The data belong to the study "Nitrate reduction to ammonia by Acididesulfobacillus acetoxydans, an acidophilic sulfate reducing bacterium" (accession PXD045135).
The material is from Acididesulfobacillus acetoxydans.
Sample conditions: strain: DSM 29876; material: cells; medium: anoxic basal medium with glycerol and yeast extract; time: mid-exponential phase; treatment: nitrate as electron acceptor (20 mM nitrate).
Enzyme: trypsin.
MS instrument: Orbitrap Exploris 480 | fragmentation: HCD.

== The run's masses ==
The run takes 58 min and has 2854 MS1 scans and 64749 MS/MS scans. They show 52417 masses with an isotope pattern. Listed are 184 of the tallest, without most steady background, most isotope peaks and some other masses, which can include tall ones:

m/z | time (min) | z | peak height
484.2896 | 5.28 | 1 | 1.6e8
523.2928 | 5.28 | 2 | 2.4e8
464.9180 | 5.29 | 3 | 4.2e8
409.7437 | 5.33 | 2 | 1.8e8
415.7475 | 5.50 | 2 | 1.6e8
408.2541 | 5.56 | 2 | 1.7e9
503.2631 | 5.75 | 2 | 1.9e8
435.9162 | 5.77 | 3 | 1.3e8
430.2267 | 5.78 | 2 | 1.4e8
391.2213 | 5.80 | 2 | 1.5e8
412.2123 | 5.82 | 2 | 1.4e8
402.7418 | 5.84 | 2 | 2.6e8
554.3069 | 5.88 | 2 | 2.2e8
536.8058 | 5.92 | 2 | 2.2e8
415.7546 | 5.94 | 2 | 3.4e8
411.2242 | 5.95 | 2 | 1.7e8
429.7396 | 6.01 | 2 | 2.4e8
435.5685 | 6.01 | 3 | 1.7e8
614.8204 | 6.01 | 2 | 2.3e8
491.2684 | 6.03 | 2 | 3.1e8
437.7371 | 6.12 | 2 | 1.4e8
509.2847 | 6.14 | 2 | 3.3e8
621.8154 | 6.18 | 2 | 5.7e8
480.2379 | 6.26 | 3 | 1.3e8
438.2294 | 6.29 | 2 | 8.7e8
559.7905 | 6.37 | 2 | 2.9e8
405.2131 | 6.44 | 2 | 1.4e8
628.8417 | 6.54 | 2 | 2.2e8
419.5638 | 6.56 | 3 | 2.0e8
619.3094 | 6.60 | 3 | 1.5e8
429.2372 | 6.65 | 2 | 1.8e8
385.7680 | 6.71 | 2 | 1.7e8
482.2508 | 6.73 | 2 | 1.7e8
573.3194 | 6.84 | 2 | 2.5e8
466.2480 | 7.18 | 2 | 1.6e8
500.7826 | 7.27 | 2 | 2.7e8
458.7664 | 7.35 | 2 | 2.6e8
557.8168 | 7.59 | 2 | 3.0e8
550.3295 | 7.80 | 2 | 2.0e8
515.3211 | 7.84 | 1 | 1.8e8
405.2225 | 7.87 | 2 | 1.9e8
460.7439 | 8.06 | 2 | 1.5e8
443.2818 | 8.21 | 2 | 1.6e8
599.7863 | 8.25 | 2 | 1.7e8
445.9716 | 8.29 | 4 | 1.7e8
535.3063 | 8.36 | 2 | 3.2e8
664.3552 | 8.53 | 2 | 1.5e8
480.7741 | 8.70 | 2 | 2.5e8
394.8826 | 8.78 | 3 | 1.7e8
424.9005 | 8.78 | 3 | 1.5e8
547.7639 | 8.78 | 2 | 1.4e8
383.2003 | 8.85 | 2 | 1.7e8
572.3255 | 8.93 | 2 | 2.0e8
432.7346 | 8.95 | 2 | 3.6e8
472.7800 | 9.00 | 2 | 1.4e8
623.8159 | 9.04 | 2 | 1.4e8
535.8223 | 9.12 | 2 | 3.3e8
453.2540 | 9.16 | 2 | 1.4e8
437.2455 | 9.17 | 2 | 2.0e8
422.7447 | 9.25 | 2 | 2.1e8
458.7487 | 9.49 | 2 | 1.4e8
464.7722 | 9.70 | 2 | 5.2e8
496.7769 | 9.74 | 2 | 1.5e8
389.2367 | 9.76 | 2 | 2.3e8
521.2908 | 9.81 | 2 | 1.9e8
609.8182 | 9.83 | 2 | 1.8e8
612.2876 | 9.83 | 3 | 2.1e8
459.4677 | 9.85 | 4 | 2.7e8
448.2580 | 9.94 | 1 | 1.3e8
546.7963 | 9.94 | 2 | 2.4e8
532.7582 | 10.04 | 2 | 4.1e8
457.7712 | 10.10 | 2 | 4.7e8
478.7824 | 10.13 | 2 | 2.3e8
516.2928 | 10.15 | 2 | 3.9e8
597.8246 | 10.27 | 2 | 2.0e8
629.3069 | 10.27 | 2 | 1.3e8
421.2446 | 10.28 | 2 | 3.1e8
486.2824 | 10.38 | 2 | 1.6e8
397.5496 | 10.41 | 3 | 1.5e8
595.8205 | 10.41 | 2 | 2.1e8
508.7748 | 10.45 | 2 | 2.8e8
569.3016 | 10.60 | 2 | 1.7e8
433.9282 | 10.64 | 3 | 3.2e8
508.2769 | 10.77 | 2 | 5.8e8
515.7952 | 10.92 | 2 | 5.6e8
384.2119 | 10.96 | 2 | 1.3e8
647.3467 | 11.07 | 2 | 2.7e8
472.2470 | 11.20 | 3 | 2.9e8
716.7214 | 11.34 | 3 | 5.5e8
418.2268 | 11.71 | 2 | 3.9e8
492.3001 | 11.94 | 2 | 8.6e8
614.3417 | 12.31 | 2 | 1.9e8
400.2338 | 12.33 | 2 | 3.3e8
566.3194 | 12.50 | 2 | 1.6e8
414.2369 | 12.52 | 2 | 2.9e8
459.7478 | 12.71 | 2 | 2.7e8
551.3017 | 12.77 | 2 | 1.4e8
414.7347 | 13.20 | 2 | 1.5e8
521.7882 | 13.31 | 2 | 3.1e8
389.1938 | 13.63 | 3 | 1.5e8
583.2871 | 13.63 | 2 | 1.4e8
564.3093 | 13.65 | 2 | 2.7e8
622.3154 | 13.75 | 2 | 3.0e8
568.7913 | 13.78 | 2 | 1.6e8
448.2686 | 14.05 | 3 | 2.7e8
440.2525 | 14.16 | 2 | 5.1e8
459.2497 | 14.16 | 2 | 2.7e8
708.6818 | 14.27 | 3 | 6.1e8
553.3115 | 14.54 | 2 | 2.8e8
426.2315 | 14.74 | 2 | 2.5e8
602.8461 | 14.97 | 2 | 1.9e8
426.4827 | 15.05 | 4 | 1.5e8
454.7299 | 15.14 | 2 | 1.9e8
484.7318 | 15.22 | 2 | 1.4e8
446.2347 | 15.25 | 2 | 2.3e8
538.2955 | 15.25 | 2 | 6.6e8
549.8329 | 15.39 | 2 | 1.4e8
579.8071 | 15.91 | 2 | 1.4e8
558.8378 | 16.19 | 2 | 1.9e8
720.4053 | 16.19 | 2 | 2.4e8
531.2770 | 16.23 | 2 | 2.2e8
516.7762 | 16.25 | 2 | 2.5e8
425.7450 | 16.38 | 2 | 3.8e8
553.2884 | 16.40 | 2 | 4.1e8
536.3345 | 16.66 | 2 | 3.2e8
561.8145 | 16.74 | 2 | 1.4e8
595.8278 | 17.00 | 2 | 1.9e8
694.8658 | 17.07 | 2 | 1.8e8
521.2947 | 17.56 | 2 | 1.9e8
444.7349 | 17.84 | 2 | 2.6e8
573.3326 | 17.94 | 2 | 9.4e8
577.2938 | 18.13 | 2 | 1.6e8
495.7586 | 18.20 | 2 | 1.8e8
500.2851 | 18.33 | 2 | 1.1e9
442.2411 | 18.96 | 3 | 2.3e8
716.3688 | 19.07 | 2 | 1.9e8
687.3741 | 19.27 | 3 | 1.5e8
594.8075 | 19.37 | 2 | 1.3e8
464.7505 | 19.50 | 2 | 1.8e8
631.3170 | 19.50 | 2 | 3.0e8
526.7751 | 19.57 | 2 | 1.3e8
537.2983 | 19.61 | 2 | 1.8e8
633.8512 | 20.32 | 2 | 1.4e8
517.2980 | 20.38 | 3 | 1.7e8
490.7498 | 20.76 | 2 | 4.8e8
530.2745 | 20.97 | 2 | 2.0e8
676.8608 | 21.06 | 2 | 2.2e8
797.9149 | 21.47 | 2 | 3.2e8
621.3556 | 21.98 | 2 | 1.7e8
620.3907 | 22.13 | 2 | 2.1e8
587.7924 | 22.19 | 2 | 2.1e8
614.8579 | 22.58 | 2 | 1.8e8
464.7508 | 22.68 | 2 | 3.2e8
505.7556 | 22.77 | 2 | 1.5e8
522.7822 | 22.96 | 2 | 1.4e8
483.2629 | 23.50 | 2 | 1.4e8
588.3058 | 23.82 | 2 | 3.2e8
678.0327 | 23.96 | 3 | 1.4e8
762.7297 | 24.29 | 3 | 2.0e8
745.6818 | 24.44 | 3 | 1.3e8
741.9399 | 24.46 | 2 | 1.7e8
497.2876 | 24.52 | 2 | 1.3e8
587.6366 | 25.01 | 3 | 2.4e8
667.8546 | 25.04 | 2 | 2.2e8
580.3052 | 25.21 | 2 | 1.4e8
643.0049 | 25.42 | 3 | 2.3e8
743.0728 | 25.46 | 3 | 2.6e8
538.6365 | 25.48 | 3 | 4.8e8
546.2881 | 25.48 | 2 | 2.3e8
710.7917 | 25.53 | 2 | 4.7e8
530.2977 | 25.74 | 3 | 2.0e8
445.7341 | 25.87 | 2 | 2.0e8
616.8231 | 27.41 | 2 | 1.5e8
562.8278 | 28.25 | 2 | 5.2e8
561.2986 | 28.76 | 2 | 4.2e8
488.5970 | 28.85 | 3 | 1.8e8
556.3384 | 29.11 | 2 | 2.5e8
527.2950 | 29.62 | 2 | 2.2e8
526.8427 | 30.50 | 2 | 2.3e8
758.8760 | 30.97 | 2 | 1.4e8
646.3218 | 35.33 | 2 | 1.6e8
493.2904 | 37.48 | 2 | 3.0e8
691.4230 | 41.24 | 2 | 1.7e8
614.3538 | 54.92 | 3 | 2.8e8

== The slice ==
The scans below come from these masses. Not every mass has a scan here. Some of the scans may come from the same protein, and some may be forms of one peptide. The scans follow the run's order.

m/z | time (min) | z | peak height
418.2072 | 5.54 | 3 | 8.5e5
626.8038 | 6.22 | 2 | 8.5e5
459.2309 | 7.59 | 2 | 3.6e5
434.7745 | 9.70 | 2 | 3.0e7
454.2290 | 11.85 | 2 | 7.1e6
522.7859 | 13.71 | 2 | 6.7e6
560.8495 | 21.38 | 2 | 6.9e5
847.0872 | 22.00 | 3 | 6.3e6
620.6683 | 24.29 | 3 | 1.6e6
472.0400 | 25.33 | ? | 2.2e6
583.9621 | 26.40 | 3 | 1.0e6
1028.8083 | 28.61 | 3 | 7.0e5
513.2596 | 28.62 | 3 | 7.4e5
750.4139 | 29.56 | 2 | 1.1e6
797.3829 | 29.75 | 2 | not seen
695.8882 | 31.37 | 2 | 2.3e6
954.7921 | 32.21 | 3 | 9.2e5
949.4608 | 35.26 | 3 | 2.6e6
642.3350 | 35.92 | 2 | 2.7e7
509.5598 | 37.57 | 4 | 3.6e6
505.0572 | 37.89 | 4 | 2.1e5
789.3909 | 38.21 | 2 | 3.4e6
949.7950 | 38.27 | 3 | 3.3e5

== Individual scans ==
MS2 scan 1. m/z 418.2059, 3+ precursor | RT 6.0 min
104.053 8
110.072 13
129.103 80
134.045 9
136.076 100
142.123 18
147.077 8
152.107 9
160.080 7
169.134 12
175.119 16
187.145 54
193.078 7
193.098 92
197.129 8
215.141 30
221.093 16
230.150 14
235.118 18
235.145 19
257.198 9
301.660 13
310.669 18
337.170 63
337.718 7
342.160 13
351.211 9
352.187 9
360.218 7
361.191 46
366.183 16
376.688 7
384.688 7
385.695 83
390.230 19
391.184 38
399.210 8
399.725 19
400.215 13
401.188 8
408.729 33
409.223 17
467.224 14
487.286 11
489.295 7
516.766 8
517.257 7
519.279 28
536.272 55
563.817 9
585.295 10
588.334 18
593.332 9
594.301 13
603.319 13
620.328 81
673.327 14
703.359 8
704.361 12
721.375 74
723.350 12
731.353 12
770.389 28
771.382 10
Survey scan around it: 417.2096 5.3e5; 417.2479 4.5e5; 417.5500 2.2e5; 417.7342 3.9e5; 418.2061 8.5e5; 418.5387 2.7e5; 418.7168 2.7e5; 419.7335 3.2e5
Putative peptide: GYVYPHHH(ox)AR
P(correct): 0.70
Not ruled out: GYVYPHH(ox)HAR - 0.05
From: N-acyl-L-amino acid amidohydrolase (DEACI_0801, A0A8S0X6S2), if the peptide is right
Labelled peaks, taking the likeliest candidate:
175.119 → y1
399.210 → y3
536.272 → y4
673.327 → y5
337.170 → y5 2+
770.389 → y6
385.695 → y6 2+
467.224 → y7 2+
516.766 → y8 2+
221.093 → b2
193.098 → a2
110.072 → imm. H
136.076 → imm. Y

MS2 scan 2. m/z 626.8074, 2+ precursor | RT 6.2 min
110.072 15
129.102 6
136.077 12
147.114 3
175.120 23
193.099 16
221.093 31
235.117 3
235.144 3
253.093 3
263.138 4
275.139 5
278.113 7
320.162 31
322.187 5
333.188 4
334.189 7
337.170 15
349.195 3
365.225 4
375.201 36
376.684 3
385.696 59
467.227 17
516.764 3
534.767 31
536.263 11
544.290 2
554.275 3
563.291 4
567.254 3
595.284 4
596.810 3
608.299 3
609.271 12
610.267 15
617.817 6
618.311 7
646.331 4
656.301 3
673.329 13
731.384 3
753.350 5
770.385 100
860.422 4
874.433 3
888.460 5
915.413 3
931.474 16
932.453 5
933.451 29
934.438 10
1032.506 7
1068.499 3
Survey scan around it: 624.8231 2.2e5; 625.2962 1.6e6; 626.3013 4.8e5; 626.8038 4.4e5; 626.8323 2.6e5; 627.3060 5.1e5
Putative peptide: GYVYPHH(ox)HAR
P(correct): 0.35
Not ruled out: GYVYPHHH(ox)AR - 0.35
From: N-acyl-L-amino acid amidohydrolase (DEACI_0801, A0A8S0X6S2), if the peptide is right
Labelled peaks, taking the likeliest candidate:
175.120 → y1
673.329 → y5
337.170 → y5 2+
770.385 → y6
385.696 → y6 2+
933.451 → y7
467.227 → y7 2+
1032.506 → y8
516.764 → y8 2+
221.093 → b2
320.162 → b3
656.301 → y5-NH3
753.350 → y6-NH3
193.099 → a2
235.144 → int YV-CO
263.138 → int YV
110.072 → imm. H
136.077 → imm. Y

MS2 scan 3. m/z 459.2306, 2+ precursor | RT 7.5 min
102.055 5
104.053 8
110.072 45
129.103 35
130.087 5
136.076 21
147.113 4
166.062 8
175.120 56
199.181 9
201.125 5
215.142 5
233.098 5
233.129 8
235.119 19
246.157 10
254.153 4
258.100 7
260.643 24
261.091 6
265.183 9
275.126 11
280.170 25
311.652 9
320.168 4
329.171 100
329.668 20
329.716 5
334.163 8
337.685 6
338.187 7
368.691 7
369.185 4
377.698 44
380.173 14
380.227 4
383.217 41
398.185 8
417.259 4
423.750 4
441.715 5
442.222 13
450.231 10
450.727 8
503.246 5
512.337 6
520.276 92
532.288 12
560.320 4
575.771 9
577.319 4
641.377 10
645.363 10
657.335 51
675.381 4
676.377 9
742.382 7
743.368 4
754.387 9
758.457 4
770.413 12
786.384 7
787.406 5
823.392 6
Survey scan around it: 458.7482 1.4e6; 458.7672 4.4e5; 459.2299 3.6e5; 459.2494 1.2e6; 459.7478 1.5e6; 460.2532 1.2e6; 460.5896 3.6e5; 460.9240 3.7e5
Putative peptide: YPHHHAR
P(correct): 0.99
From: N-acyl-L-amino acid amidohydrolase (DEACI_0801, A0A8S0X6S2)
Labelled peaks:
175.120 → y1
246.157 → y2
383.217 → y3
520.276 → y4
260.643 → y4 2+
657.335 → y5
329.171 → y5 2+
754.387 → y6
377.698 → y6 2+
398.185 → b3
503.246 → y4-NH3
369.185 → y6-NH3 2+
380.173 → b3-H2O
233.129 → a2
235.119 → int PH
275.126 → int HH
110.072 → imm. H
136.076 → imm. Y

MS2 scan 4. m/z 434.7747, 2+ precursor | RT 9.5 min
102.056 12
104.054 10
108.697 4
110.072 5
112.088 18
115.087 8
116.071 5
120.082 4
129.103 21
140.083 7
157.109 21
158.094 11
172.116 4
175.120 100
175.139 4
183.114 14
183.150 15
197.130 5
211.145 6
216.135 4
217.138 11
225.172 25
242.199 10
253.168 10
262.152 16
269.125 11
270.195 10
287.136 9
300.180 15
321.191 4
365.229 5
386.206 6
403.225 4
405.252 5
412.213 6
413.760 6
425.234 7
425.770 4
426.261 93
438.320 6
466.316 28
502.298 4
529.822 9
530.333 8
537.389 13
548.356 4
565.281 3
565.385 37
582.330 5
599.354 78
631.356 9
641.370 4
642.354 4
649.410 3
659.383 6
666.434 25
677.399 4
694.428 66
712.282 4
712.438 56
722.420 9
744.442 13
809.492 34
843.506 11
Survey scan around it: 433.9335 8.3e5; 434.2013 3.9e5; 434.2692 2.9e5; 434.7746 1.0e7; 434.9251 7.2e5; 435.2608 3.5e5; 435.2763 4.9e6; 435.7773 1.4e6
Putative peptide: RLPVVER
P(correct): 0.99
From: CBS domain pair protein (DEACI_1390, A0A8S0WFI1)
Labelled peaks:
175.120 → y1
502.298 → y4
599.354 → y5
300.180 → y5 2+
712.438 → y6
270.195 → b2
466.316 → b4
565.385 → b5
694.428 → b6
157.109 → y1-H2O
158.094 → y1-NH3
287.136 → y2-NH3
386.206 → y3-NH3
582.330 → y5-NH3
253.168 → b2-NH3
548.356 → b5-NH3
677.399 → b6-NH3
242.199 → a2
438.320 → a4
537.389 → a5
666.434 → a6
425.770 → parent-H2O 2+
426.261 → parent-NH3 2+
183.150 → int LP-CO
197.130 → int PV
211.145 → int LP
102.056 → imm. E
112.088 → imm. R-NH3

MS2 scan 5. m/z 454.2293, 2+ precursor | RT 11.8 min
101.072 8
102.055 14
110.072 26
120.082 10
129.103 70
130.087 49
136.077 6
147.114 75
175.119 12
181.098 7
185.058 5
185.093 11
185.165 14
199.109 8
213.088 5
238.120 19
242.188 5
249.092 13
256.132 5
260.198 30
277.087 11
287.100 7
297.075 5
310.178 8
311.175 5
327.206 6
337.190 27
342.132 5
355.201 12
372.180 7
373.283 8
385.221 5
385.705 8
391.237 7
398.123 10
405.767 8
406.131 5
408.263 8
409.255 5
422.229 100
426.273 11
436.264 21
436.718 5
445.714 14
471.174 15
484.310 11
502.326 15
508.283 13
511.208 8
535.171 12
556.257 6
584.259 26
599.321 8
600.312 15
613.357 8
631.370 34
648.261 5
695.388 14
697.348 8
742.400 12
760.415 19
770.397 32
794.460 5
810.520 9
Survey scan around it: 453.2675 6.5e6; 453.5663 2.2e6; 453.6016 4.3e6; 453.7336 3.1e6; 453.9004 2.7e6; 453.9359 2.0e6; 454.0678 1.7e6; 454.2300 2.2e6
Putative peptide: M(ox)EEELLK
P(correct): 0.99
From: N-acyl-L-amino acid amidohydrolase (DEACI_0801, A0A8S0X6S2)
Labelled peaks:
147.114 → y1
260.198 → y2
373.283 → y3
502.326 → y4
631.370 → y5
760.415 → y6
277.087 → b2
406.131 → b3
535.171 → b4
648.261 → b5
129.103 → y1-H2O
130.087 → y1-NH3
242.188 → y2-H2O
484.310 → y4-H2O
613.357 → y5-H2O
742.400 → y6-H2O
213.088 → b2-CH4SO
342.132 → b3-CH4SO
471.174 → b4-CH4SO
584.259 → b5-CH4SO
697.348 → b6-CH4SO
249.092 → a2
422.229 → parent-CH4SO 2+
445.714 → parent-NH3 2+
372.180 → int EEL
102.055 → imm. E

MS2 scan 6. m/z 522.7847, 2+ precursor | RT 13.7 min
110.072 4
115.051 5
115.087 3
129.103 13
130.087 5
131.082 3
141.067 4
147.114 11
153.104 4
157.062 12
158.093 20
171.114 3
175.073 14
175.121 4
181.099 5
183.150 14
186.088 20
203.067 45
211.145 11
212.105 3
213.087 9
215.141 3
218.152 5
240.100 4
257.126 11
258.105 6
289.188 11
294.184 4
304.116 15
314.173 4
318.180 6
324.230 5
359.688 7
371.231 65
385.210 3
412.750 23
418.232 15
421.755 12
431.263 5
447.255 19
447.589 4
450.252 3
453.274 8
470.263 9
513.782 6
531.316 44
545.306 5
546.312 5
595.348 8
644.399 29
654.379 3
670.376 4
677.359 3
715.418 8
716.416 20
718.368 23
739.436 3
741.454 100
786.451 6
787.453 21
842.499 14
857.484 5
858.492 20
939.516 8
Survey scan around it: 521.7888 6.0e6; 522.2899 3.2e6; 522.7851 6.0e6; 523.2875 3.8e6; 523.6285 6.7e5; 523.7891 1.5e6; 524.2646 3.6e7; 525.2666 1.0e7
Putative peptide: SDTPIIEAAK
P(correct): 0.99
From: CBS domain pair protein (DEACI_1390, A0A8S0WFI1)
Labelled peaks:
147.114 → y1
218.152 → y2
289.188 → y3
418.232 → y4
531.316 → y5
644.399 → y6
741.454 → y7
371.231 → y7 2+
842.499 → y8
421.755 → y8 2+
203.067 → b2
304.116 → b3
129.103 → y1-H2O
130.087 → y1-NH3
412.750 → y8-H2O 2+
939.516 → y9-H2O
470.263 → y9-H2O 2+
175.073 → a2
513.782 → parent-H2O 2+
183.150 → int PI-CO
211.145 → int PI
314.173 → int IEA
324.230 → int PII
385.210 → int IEAA
453.274 → int PIIE
595.348 → int PIIEAA
Likely also present: NAAAGLNLGGGK [z=2] - b2 186.088, b3 257.126, y4 318.180, y5 431.263, y6 545.306, y8 715.418, y9 786.451, y10 857.484

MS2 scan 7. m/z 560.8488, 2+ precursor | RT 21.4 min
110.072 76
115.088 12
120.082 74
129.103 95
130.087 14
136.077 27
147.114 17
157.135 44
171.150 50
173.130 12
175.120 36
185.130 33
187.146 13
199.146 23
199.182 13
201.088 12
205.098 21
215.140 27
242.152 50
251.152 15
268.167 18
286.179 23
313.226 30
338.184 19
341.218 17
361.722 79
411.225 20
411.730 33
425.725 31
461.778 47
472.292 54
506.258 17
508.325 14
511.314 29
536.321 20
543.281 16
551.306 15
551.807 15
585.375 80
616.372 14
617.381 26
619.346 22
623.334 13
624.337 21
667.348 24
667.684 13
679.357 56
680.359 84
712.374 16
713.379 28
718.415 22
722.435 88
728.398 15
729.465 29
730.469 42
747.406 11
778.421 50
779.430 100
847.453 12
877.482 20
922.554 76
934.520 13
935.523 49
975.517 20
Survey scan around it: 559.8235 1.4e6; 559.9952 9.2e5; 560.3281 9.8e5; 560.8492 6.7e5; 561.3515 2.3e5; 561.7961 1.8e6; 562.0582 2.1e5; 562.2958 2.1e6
Putative peptide: VVSLHISPLR
P(correct): 0.99
From: MOSC domain (DEACI_2397, A0A8S0W8C3)
Labelled peaks:
175.120 → y1
472.292 → y4
585.375 → y5
722.435 → y6
361.722 → y6 2+
922.554 → y8
461.778 → y8 2+
511.314 → y9 2+
199.146 → b2
286.179 → b3
536.321 → b5
268.167 → b3-H2O
171.150 → a2
508.325 → a5
338.184 → int SLH
110.072 → imm. H
Likely also present: ALGVVGGYVAGR [z=2] - b2 185.130, b3 242.152, b4 341.218, y7 679.357, y8 778.421, y10 934.520

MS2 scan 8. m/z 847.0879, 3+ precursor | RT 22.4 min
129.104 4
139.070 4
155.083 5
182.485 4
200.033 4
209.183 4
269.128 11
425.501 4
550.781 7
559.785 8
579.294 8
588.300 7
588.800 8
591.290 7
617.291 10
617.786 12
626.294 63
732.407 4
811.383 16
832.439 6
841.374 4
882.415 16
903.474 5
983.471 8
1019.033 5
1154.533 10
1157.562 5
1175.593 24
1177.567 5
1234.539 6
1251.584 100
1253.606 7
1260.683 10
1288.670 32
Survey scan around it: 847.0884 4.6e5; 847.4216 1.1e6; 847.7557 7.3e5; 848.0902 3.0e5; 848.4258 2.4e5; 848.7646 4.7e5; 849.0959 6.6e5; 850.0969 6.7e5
Putative peptide: VIHQGPAEANTGIPGNTAGYTWER
P(correct): 0.90
From: Selenium-dependent molybdenum hydroxylase system protein, YqeB (DEACI_0991, A0A8S0W765)
Labelled peaks:
591.290 → y4
811.383 → y6
882.415 → y7
983.471 → y8
1154.533 → y10
1251.584 → y11
626.294 → y11 2+
832.439 → b8
903.474 → b9
559.785 → b11 2+
1175.593 → b12
588.300 → b12 2+
1288.670 → b13
1234.539 → y11-NH3
617.291 → y11-H2O 2+
617.786 → y11-NH3 2+
550.781 → b11-H2O 2+
1157.562 → b12-H2O
579.294 → b12-H2O 2+
1260.683 → a13
155.083 → int GP
269.128 → int PGN
588.800 → b12 2+ iso1

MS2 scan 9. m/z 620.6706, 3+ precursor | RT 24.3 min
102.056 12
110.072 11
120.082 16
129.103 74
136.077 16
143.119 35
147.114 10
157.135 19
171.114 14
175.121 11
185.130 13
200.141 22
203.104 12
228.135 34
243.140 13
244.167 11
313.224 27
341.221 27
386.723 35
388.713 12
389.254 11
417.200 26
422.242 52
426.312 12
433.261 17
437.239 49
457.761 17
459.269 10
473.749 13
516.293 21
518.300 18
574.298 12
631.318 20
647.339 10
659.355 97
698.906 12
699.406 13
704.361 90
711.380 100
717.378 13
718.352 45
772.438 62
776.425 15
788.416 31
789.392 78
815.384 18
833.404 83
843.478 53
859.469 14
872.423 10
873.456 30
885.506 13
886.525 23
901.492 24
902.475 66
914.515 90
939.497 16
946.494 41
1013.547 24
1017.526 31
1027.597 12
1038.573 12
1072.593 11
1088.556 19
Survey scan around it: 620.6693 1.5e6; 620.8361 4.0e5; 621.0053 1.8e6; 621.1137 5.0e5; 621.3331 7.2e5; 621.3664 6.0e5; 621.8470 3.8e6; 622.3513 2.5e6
Putative peptide: RYLPELAALEGEEGGKK
P(correct): 0.99
From: Selenium-dependent molybdenum hydroxylase system protein, YqeB (DEACI_0991, A0A8S0W765)
Labelled peaks:
147.114 → y1
389.254 → y4
518.300 → y5
647.339 → y6
704.361 → y7
833.404 → y8
946.494 → y9
473.749 → y9 2+
1017.526 → y10
1088.556 → y11
433.261 → b3
659.355 → b5
772.438 → b6
386.723 → b6 2+
843.478 → b7
422.242 → b7 2+
914.515 → b8
457.761 → b8 2+
1027.597 → b9
129.103 → y1-H2O
886.525 → a8
157.135 → int LA-CO
185.130 → int LA
102.056 → imm. E
136.077 → imm. Y

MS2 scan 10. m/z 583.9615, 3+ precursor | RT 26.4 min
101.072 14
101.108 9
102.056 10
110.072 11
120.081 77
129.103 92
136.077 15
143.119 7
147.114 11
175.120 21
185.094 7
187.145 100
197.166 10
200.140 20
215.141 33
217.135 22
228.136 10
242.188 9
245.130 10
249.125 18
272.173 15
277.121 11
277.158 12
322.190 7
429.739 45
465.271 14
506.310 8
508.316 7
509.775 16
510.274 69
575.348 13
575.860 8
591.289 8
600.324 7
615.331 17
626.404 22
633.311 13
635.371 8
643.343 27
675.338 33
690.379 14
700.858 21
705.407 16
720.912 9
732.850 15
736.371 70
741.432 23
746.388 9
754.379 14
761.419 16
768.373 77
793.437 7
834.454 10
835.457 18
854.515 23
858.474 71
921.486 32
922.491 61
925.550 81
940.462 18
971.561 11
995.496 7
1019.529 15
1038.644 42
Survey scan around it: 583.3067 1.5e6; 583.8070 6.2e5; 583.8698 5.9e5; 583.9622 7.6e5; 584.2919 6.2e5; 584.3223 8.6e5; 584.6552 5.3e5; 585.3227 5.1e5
Putative peptide: TLADSAM(ox)DEVIAWRR
P(correct): 0.90
From: N-acyl-L-amino acid amidohydrolase (DEACI_0801, A0A8S0X6S2)
Labelled peaks:
175.120 → y1
465.271 → y7 2+
675.338 → y11 2+
732.850 → y12 2+
768.373 → y13 2+
215.141 → b2
643.343 → y11-CH4SO 2+
700.858 → y12-CH4SO 2+
736.371 → y13-CH4SO 2+
187.145 → a2
102.056 → imm. E
Likely also present: KLALDLQIPR [z=2] - b2 242.188, y2 272.173, y5 626.404, y6 741.432, y7 854.515, y8 925.550

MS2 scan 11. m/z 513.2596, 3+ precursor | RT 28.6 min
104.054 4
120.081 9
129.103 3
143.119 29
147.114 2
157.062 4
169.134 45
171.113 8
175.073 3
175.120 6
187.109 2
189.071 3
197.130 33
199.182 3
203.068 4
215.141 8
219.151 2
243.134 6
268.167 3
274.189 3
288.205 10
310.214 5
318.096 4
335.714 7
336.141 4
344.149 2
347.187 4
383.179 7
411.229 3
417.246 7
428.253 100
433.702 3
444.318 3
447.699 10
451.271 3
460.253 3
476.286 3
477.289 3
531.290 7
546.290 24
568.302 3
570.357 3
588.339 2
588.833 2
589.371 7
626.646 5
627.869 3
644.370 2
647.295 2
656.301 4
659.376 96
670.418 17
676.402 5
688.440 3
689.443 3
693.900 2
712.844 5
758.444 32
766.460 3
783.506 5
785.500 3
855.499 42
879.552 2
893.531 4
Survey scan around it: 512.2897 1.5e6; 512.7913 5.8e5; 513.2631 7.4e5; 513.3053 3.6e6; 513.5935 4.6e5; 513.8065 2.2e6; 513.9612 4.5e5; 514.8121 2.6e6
Putative peptide: ILSGLQDEIAGEVR + a calcium ion in place of two protons (+37.947 Da) (site open)
P(correct): 0.40
From: N-acyl-L-amino acid amidohydrolase (DEACI_0801, A0A8S0X6S2), if the peptide is right
Labelled peaks:
175.120 → y1
274.189 → y2
460.253 → y4
531.290 → y5
644.370 → y6
656.301 → y12 2+
712.844 → y13 2+
647.295 → y12-H2O 2+
199.182 → a2

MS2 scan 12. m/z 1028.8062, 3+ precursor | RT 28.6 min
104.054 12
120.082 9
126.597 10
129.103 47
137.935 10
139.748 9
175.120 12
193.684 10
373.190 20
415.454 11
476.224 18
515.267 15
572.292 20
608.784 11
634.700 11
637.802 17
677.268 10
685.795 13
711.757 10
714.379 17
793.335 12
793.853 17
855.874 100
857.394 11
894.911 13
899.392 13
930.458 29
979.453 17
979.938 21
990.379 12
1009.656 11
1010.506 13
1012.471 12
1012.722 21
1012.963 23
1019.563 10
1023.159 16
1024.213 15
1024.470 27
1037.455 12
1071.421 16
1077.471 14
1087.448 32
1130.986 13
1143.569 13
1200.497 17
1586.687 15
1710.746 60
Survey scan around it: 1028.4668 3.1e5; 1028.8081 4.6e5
Putative peptide: GTVKNDVSEVNMVPGWGLEGDGHGGDWDR with an M+1 precursor
P(correct): 0.90
From: MOSC domain (DEACI_2397, A0A8S0W8C3)
Labelled peaks:
175.120 → y1
476.224 → y3
899.392 → y8
1071.421 → y10
685.795 → y13 2+
1710.746 → y16
855.874 → y16 2+
1077.471 → y20 2+
714.379 → b7
930.458 → b9
515.267 → b10 2+
1143.569 → b11
572.292 → b11 2+
637.802 → b12 2+
677.268 → y13-NH3 2+
104.054 → imm. M

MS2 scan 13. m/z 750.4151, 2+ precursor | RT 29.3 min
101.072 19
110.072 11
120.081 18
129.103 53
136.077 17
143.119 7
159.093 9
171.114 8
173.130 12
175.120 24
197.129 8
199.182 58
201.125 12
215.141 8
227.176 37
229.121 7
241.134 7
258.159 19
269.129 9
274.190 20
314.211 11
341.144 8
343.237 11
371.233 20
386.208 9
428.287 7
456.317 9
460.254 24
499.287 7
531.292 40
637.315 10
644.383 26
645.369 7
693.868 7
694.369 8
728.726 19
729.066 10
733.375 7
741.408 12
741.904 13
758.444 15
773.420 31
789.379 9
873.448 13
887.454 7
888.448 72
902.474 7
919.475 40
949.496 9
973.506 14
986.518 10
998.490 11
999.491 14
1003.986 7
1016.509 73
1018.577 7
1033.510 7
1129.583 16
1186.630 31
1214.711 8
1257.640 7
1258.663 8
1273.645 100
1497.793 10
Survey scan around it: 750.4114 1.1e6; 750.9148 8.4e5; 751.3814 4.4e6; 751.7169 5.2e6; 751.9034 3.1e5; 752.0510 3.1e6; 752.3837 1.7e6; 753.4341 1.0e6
Putative peptide: ILSGLQDEIAGEVR
P(correct): 0.99
From: N-acyl-L-amino acid amidohydrolase (DEACI_0801, A0A8S0X6S2)
Labelled peaks:
175.120 → y1
274.190 → y2
460.254 → y4
531.292 → y5
644.383 → y6
773.420 → y7
888.448 → y8
1016.509 → y9
1129.583 → y10
1273.645 → y12
693.868 → y13 2+
227.176 → b2
314.211 → b3
371.233 → b4
386.208 → y3-NH3
998.490 → y9-H2O
999.491 → y9-NH3
199.182 → a2
343.237 → a4
741.408 → parent-H2O 2+
741.904 → parent-NH3 2+
143.119 → int GL-CO
171.114 → int GL
173.130 → int LS-CO
201.125 → int LS
229.121 → int EV
101.072 → imm. Q
694.369 → y13 2+ iso1

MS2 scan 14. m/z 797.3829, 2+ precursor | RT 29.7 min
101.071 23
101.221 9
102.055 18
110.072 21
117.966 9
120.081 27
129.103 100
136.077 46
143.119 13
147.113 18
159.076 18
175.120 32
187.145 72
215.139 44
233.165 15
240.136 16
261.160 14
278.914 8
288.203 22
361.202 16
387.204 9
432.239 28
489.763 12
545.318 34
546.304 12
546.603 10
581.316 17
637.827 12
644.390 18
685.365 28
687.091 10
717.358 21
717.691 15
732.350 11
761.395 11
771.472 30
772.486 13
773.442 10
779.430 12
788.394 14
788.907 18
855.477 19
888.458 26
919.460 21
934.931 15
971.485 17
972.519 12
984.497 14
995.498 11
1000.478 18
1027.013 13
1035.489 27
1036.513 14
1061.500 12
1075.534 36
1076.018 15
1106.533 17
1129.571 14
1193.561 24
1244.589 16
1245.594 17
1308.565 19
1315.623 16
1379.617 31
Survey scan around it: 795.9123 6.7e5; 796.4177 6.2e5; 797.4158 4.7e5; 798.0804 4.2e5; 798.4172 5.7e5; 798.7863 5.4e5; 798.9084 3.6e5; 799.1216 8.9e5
Putative peptide: TLADSAM(ox)DEVIAWR
P(correct): 0.90
From: N-acyl-L-amino acid amidohydrolase (DEACI_0801, A0A8S0X6S2)
Labelled peaks:
175.120 → y1
361.202 → y2
432.239 → y3
545.318 → y4
644.390 → y5
773.442 → y6
888.458 → y7
1035.489 → y8
1106.533 → y9
1193.561 → y10
1308.565 → y11
1379.617 → y12
215.139 → b2
1129.571 → y10-CH4SO
1244.589 → y11-CH4SO
1315.623 → y12-CH4SO
187.145 → a2
102.055 → imm. E
1245.594 → y11-CH4SO iso1

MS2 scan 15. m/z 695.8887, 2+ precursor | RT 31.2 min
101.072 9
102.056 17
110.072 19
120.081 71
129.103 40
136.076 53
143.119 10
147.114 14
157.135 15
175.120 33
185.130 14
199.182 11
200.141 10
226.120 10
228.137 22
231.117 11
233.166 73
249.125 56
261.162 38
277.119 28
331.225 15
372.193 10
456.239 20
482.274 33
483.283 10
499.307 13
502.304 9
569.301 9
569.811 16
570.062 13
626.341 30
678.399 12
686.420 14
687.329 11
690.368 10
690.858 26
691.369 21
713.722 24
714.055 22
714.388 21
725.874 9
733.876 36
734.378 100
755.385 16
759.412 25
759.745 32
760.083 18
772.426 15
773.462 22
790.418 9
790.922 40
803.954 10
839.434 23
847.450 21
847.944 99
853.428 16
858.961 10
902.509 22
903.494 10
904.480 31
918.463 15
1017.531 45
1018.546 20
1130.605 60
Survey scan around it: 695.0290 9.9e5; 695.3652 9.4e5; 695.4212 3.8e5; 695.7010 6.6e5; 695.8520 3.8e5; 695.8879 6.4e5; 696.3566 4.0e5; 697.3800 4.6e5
Putative peptide: FIIDESALANGIK
P(correct): 0.99
From: N-acyl-L-amino acid amidohydrolase (DEACI_0801, A0A8S0X6S2)
Labelled peaks:
147.114 → y1
502.304 → y5
686.420 → y7
773.462 → y8
902.509 → y9
1017.531 → y10
1130.605 → y11
261.162 → b2
129.103 → y1-H2O
687.329 → b6-H2O
233.166 → a2
102.056 → imm. E
120.081 → imm. F

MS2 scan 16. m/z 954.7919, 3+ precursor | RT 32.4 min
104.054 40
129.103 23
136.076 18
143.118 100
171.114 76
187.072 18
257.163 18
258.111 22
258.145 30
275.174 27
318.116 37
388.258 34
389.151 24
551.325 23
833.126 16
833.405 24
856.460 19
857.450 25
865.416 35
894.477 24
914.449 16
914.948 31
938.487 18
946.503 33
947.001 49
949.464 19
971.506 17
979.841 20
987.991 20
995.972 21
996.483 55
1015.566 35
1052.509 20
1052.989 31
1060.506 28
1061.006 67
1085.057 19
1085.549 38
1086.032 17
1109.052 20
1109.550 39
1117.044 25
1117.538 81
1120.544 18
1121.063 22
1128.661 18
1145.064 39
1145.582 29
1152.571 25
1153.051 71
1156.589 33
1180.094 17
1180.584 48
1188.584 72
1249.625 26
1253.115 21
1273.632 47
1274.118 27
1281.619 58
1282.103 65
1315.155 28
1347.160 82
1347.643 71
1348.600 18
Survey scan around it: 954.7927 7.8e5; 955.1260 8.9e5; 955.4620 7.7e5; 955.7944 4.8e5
Putative peptide: AVMGEAALEYVRPNM(ox)GGEDFSAYLQK
P(correct): 0.90
From: N-acyl-L-amino acid amidohydrolase (DEACI_0801, A0A8S0X6S2)
Labelled peaks:
275.174 → y2
388.258 → y3
551.325 → y4
856.460 → y7
971.506 → y8
914.449 → y16 2+
995.972 → y17 2+
1060.506 → y18 2+
1117.044 → y19 2+
1152.571 → y20 2+
171.114 → b2
129.103 → y1-H2O
257.163 → y2-H2O
258.145 → y2-NH3
1273.632 → b12-NH3
143.118 → a2
258.111 → int GEA
318.116 → int MGE
389.151 → int MGEA
104.054 → imm. M
136.076 → imm. Y
914.948 → y16 2+ iso1
1061.006 → y18 2+ iso1

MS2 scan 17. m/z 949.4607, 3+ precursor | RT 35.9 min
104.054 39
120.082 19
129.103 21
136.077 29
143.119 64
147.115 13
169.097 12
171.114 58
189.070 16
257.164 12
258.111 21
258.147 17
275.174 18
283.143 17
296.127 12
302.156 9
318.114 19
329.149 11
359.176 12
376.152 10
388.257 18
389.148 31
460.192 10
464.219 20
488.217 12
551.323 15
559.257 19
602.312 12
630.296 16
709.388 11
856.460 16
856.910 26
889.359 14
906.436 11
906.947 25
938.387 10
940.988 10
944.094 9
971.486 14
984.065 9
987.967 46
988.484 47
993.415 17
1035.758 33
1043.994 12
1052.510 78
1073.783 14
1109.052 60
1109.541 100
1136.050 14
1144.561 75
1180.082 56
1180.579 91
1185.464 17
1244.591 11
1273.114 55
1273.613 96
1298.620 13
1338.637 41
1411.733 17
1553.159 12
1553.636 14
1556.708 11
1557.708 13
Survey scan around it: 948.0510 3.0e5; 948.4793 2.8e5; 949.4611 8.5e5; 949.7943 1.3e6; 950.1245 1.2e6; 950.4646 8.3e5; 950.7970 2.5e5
Relative to scan 16, the neutral mass is about 15.99 Da lighter. Recurring here: that scan's b2, y2, y3, y4, y7 and y8. Shifted by that mass, divided by the ion's charge: that scan's y16 2+ to 906.436, y17 2+ to 987.967, y18 2+ to 1052.510, y19 2+ to 1109.052, y20 2+ to 1144.561.
Putative peptide: AVMGEAALEYVRPNMGGEDFSAYLQK
P(correct): 0.99
From: N-acyl-L-amino acid amidohydrolase (DEACI_0801, A0A8S0X6S2)
Labelled peaks:
147.115 → y1
275.174 → y2
388.257 → y3
551.323 → y4
709.388 → y6
856.460 → y7
971.486 → y8
1556.708 → y14
856.910 → y15 2+
906.436 → y16 2+
987.967 → y17 2+
1052.510 → y18 2+
1109.052 → y19 2+
1144.561 → y20 2+
1180.082 → y21 2+
1244.591 → y22 2+
1273.114 → y23 2+
1338.637 → y24 2+
171.114 → b2
302.156 → b3
359.176 → b4
488.217 → b5
559.257 → b6
630.296 → b7
129.103 → y1-H2O
257.164 → y2-H2O
258.147 → y2-NH3
1043.994 → y18-NH3 2+
1136.050 → y20-NH3 2+
1273.613 → b12-NH3
143.119 → a2
189.070 → int MG
258.111 → int GEA
318.114 → int MGE
329.149 → int GEAA
104.054 → imm. M
120.082 → imm. F
136.077 → imm. Y
1180.579 → y21 2+ iso1
1557.708 → y14 iso1

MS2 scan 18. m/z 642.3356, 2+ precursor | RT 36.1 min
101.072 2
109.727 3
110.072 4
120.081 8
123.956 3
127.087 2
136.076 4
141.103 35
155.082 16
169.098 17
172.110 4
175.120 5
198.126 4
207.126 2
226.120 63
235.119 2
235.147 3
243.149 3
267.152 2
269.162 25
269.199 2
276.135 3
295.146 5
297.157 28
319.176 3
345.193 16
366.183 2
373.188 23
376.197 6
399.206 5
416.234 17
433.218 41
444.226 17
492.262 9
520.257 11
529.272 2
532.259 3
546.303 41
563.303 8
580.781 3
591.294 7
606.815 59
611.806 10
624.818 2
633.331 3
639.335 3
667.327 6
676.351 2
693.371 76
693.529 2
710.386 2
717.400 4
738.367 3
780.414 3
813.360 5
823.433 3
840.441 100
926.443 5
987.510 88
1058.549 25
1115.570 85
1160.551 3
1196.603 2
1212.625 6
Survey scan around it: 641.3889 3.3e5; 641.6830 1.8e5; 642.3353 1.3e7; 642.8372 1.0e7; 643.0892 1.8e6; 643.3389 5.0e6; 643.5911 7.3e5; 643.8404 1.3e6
Putative peptide: APGAFFFLGGGSR
P(correct): 0.99
From: N-acyl-L-amino acid amidohydrolase (DEACI_0801, A0A8S0X6S2)
Labelled peaks:
175.120 → y1
319.176 → y3
376.197 → y4
433.218 → y5
546.303 → y6
693.371 → y7
840.441 → y8
987.510 → y9
1058.549 → y10
1115.570 → y11
1212.625 → y12
606.815 → y12 2+
169.098 → b2
226.120 → b3
297.157 → b4
444.226 → b5
591.294 → b6
738.367 → b7
529.272 → y6-NH3
676.351 → y7-NH3
141.103 → a2
198.126 → a3
269.162 → a4
416.234 → a5
563.303 → a6
633.331 → parent-H2O 2+
127.087 → int PG-CO
155.082 → int PG
267.152 → int FF-CO
276.135 → int GAF
295.146 → int FF
366.183 → int AFF
373.188 → int PGAF
520.257 → int PGAFF
667.327 → int PGAFFF
120.081 → imm. F

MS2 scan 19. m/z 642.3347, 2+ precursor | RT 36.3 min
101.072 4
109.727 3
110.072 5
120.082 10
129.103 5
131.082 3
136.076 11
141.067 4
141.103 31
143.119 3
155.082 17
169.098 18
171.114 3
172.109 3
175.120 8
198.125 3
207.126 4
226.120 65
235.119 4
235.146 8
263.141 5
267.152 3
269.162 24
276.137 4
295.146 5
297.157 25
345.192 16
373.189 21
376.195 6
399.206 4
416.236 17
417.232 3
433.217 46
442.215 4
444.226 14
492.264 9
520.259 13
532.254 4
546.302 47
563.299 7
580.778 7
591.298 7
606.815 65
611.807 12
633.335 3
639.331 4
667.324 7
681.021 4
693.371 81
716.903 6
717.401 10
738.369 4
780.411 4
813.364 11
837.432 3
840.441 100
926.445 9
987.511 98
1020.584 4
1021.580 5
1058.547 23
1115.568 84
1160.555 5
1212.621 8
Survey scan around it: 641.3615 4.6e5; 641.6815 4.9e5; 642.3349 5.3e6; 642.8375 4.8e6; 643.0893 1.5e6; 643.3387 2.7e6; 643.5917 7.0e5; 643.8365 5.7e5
Same precursor as scan 18 and at about the same time. Shared peaks include that scan's y6, y7, y8, y9, y10, y11, y12 and y12 2+.
Putative peptide: APGAFFFLGGGSR
P(correct): 0.99
From: N-acyl-L-amino acid amidohydrolase (DEACI_0801, A0A8S0X6S2)
Labelled peaks:
175.120 → y1
376.195 → y4
433.217 → y5
546.302 → y6
693.371 → y7
840.441 → y8
987.511 → y9
1058.547 → y10
1115.568 → y11
1212.621 → y12
606.815 → y12 2+
169.098 → b2
226.120 → b3
297.157 → b4
444.226 → b5
591.298 → b6
738.369 → b7
141.103 → a2
198.125 → a3
269.162 → a4
563.299 → a6
143.119 → int LG-CO
155.082 → int PG
171.114 → int LG
267.152 → int FF-CO
276.137 → int GAF
295.146 → int FF
373.189 → int PGAF
442.215 → int FFF
520.259 → int PGAFF
667.324 → int PGAFFF
120.082 → imm. F

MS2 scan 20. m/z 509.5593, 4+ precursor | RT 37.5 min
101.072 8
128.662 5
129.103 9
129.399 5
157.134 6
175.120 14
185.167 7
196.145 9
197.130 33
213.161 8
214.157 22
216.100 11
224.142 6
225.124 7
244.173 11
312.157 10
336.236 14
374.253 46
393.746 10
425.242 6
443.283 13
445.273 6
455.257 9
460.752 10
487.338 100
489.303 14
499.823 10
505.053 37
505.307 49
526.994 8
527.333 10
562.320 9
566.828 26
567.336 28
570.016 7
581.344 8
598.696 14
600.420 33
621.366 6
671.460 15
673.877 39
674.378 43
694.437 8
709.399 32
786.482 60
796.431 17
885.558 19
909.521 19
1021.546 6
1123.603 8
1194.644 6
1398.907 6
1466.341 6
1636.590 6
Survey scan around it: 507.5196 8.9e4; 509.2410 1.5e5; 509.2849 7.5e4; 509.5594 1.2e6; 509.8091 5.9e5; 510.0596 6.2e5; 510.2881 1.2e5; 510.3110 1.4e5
Putative peptide: QLSQLRPDVLVDAILAKR
P(correct): 0.99
From: Selenium-dependent molybdenum hydroxylase system protein, YqeB (DEACI_0991, A0A8S0W765)
Labelled peaks:
175.120 → y1
374.253 → y3
487.338 → y4
244.173 → y4 2+
600.420 → y5
671.460 → y6
336.236 → y6 2+
786.482 → y7
393.746 → y7 2+
885.558 → y8
443.283 → y8 2+
499.823 → y9 2+
489.303 → y13 3+
526.994 → y14 3+
598.696 → y16 3+
224.142 → b2-H2O
225.124 → b2-NH3
312.157 → b3-NH3
709.399 → b6-NH3
460.752 → b8-H2O 2+
566.828 → b10-H2O 2+
673.877 → b12-H2O 2+
674.378 → b12-NH3 2+
101.072 → a1
214.157 → a2
505.053 → parent-H2O 4+
505.307 → parent-NH3 4+
185.167 → int VL-CO
213.161 → int VL
216.100 → int SQ
425.242 → int PDVL
527.333 → y14 3+ iso1

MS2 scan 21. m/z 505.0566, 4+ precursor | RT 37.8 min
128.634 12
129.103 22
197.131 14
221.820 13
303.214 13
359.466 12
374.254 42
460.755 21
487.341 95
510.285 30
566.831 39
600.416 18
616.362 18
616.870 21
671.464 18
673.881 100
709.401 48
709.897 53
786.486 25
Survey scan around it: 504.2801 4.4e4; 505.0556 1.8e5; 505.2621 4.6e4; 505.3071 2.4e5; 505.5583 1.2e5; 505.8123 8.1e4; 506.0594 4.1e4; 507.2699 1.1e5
Putative peptide: QLSQLRPD(-h2o)VLVDAILAKR
P(correct): 0.45
Not ruled out: QLS(-h2o)QLRPDVLVDAILAKR - 0.40
From: Selenium-dependent molybdenum hydroxylase system protein, YqeB (DEACI_0991, A0A8S0W765)
Labelled peaks, taking the likeliest candidate:
303.214 → y2
374.254 → y3
487.341 → y4
600.416 → y5
671.464 → y6
786.486 → y7
460.755 → b8 2+
510.285 → b9 2+
566.831 → b10 2+
616.362 → b11 2+
673.881 → b12 2+
709.401 → b13 2+
709.897 → b13 2+ iso1

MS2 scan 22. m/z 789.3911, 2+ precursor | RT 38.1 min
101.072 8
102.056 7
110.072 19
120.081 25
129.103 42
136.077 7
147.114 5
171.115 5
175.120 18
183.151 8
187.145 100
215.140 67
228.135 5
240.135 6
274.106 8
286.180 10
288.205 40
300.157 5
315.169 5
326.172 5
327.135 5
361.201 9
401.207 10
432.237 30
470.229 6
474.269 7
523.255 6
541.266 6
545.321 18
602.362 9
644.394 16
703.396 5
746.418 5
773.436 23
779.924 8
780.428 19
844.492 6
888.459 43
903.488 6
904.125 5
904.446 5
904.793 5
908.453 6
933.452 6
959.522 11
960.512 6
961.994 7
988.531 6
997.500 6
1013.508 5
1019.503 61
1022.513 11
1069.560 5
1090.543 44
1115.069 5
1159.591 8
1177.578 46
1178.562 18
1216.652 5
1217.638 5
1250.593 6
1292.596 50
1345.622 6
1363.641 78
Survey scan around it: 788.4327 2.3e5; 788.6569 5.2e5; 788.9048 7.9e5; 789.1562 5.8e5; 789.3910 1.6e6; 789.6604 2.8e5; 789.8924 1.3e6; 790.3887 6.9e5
Relative to scan 14, the neutral mass is about 15.98 Da lighter. Shared peaks include scan 14's b2, y1, y2, y3, y4, y5, y6 and y7. Moved by the same mass: that scan's y8 to 1019.503, y9 to 1090.543, y10 to 1177.578, y11 to 1292.596, y12 to 1363.641.
Putative peptide: TLADSAMDEVIAWR
P(correct): 0.99
From: N-acyl-L-amino acid amidohydrolase (DEACI_0801, A0A8S0X6S2)
Labelled peaks:
175.120 → y1
361.201 → y2
432.237 → y3
545.321 → y4
644.394 → y5
773.436 → y6
888.459 → y7
1019.503 → y8
1090.543 → y9
1177.578 → y10
1292.596 → y11
1363.641 → y12
215.140 → b2
286.180 → b3
401.207 → b4
1345.622 → y12-H2O
470.229 → b5-H2O
541.266 → b6-H2O
187.145 → a2
274.106 → int ADS
300.157 → int LAD
102.056 → imm. E
Likely also present: KQVSPLDDEFAKDVSEFGSLDELKADIR [z=4] - y2 288.205, y4 474.269, y5 602.362, y7 844.492, y8 959.522

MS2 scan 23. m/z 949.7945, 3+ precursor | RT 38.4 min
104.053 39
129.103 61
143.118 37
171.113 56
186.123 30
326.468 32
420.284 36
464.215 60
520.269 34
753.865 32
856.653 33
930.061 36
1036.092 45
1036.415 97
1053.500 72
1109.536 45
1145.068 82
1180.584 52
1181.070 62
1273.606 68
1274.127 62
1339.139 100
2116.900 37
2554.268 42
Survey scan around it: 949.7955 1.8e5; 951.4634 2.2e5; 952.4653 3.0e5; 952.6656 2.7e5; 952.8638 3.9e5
Putative peptide: AVMGEAALEYVRPN(deam)MGGEDFSAYLQK
P(correct): 0.30
Not ruled out: AVMGEAALEYVRPNMGGEDFSAYLQ(deam)K - 0.20
From: N-acyl-L-amino acid amidohydrolase (DEACI_0801, A0A8S0X6S2), if the peptide is right
Labelled peaks, taking the likeliest candidate:
1109.536 → y19 2+
1145.068 → y20 2+
1180.584 → y21 2+
1273.606 → y23 2+
1339.139 → y24 2+
171.113 → b2
129.103 → y1-H2O
186.123 → y3-NH3 2+
143.118 → a2
104.053 → imm. M

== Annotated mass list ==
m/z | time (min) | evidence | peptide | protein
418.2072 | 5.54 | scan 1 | GYVYPHHH(ox)AR (uncertain) | N-acyl-L-amino acid amidohydrolase (A0A8S0X6S2), if the peptide is right
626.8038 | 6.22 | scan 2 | GYVYPHH(ox)HAR (only a guess) | N-acyl-L-amino acid amidohydrolase (A0A8S0X6S2), if the peptide is right
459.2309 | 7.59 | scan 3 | YPHHHAR | N-acyl-L-amino acid amidohydrolase (A0A8S0X6S2)
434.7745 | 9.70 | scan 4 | RLPVVER | CBS domain pair protein (A0A8S0WFI1)
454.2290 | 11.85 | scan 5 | M(ox)EEELLK | N-acyl-L-amino acid amidohydrolase (A0A8S0X6S2)
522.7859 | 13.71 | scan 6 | SDTPIIEAAK | CBS domain pair protein (A0A8S0WFI1)
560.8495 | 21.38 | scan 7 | VVSLHISPLR | MOSC domain (A0A8S0W8C3)
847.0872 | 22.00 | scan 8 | VIHQGPAEANTGIPGNTAGYTWER | Selenium-dependent molybdenum hydroxylase system protein, YqeB (A0A8S0W765)
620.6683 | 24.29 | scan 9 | RYLPELAALEGEEGGKK | Selenium-dependent molybdenum hydroxylase system protein, YqeB (A0A8S0W765)
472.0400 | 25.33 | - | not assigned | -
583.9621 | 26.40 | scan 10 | TLADSAM(ox)DEVIAWRR | N-acyl-L-amino acid amidohydrolase (A0A8S0X6S2)
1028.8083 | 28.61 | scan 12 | GTVKNDVSEVNMVPGWGLEGDGHGGDWDR with an M+1 precursor | MOSC domain (A0A8S0W8C3)
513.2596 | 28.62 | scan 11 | ILSGLQDEIAGEVR with a calcium ion in place of two protons (+37.947 Da) (unlocalised) (only a guess) | N-acyl-L-amino acid amidohydrolase (A0A8S0X6S2), if the peptide is right
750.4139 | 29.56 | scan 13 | ILSGLQDEIAGEVR | N-acyl-L-amino acid amidohydrolase (A0A8S0X6S2)
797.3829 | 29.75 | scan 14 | TLADSAM(ox)DEVIAWR | N-acyl-L-amino acid amidohydrolase (A0A8S0X6S2)
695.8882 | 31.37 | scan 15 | FIIDESALANGIK | N-acyl-L-amino acid amidohydrolase (A0A8S0X6S2)
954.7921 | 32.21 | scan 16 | AVMGEAALEYVRPNM(ox)GGEDFSAYLQK | N-acyl-L-amino acid amidohydrolase (A0A8S0X6S2)
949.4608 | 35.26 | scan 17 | AVMGEAALEYVRPNMGGEDFSAYLQK | N-acyl-L-amino acid amidohydrolase (A0A8S0X6S2)
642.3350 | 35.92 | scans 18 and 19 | APGAFFFLGGGSR | N-acyl-L-amino acid amidohydrolase (A0A8S0X6S2)
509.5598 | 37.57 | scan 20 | QLSQLRPDVLVDAILAKR | Selenium-dependent molybdenum hydroxylase system protein, YqeB (A0A8S0W765)
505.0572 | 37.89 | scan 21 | QLSQLRPD(-h2o)VLVDAILAKR (site uncertain) | Selenium-dependent molybdenum hydroxylase system protein, YqeB (A0A8S0W765)
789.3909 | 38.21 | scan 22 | TLADSAMDEVIAWR | N-acyl-L-amino acid amidohydrolase (A0A8S0X6S2)
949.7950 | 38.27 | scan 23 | AVMGEAALEYVRPN(deam)MGGEDFSAYLQK (only a guess) | N-acyl-L-amino acid amidohydrolase (A0A8S0X6S2), if the peptide is right

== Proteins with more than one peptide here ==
- Scans 3, 5, 10, 13, 14, 15, 16, 17, 18, 19 and 22: 8 peptides of N-acyl-L-amino acid amidohydrolase (DEACI_0801, A0A8S0X6S2). These scans cover residues 51-72, 169-182, 368-406 and 412-431 of its 445 residues. Scans 1, 2, 11 and 23 may belong here too.
- Scans 4 and 6: 2 peptides of CBS domain pair protein (DEACI_1390, A0A8S0WFI1). These scans cover residues 16-25 and 99-105 of its 140 residues.
- Scans 7 and 12: 2 peptides of MOSC domain (DEACI_2397, A0A8S0W8C3). These scans cover residues 4-42 of its 141 residues.
- Scans 8, 9, 20 and 21: 3 peptides of Selenium-dependent molybdenum hydroxylase system protein, YqeB (DEACI_0991, A0A8S0W765). These scans cover residues 158-174, 349-366 and 406-429 of its 530 residues.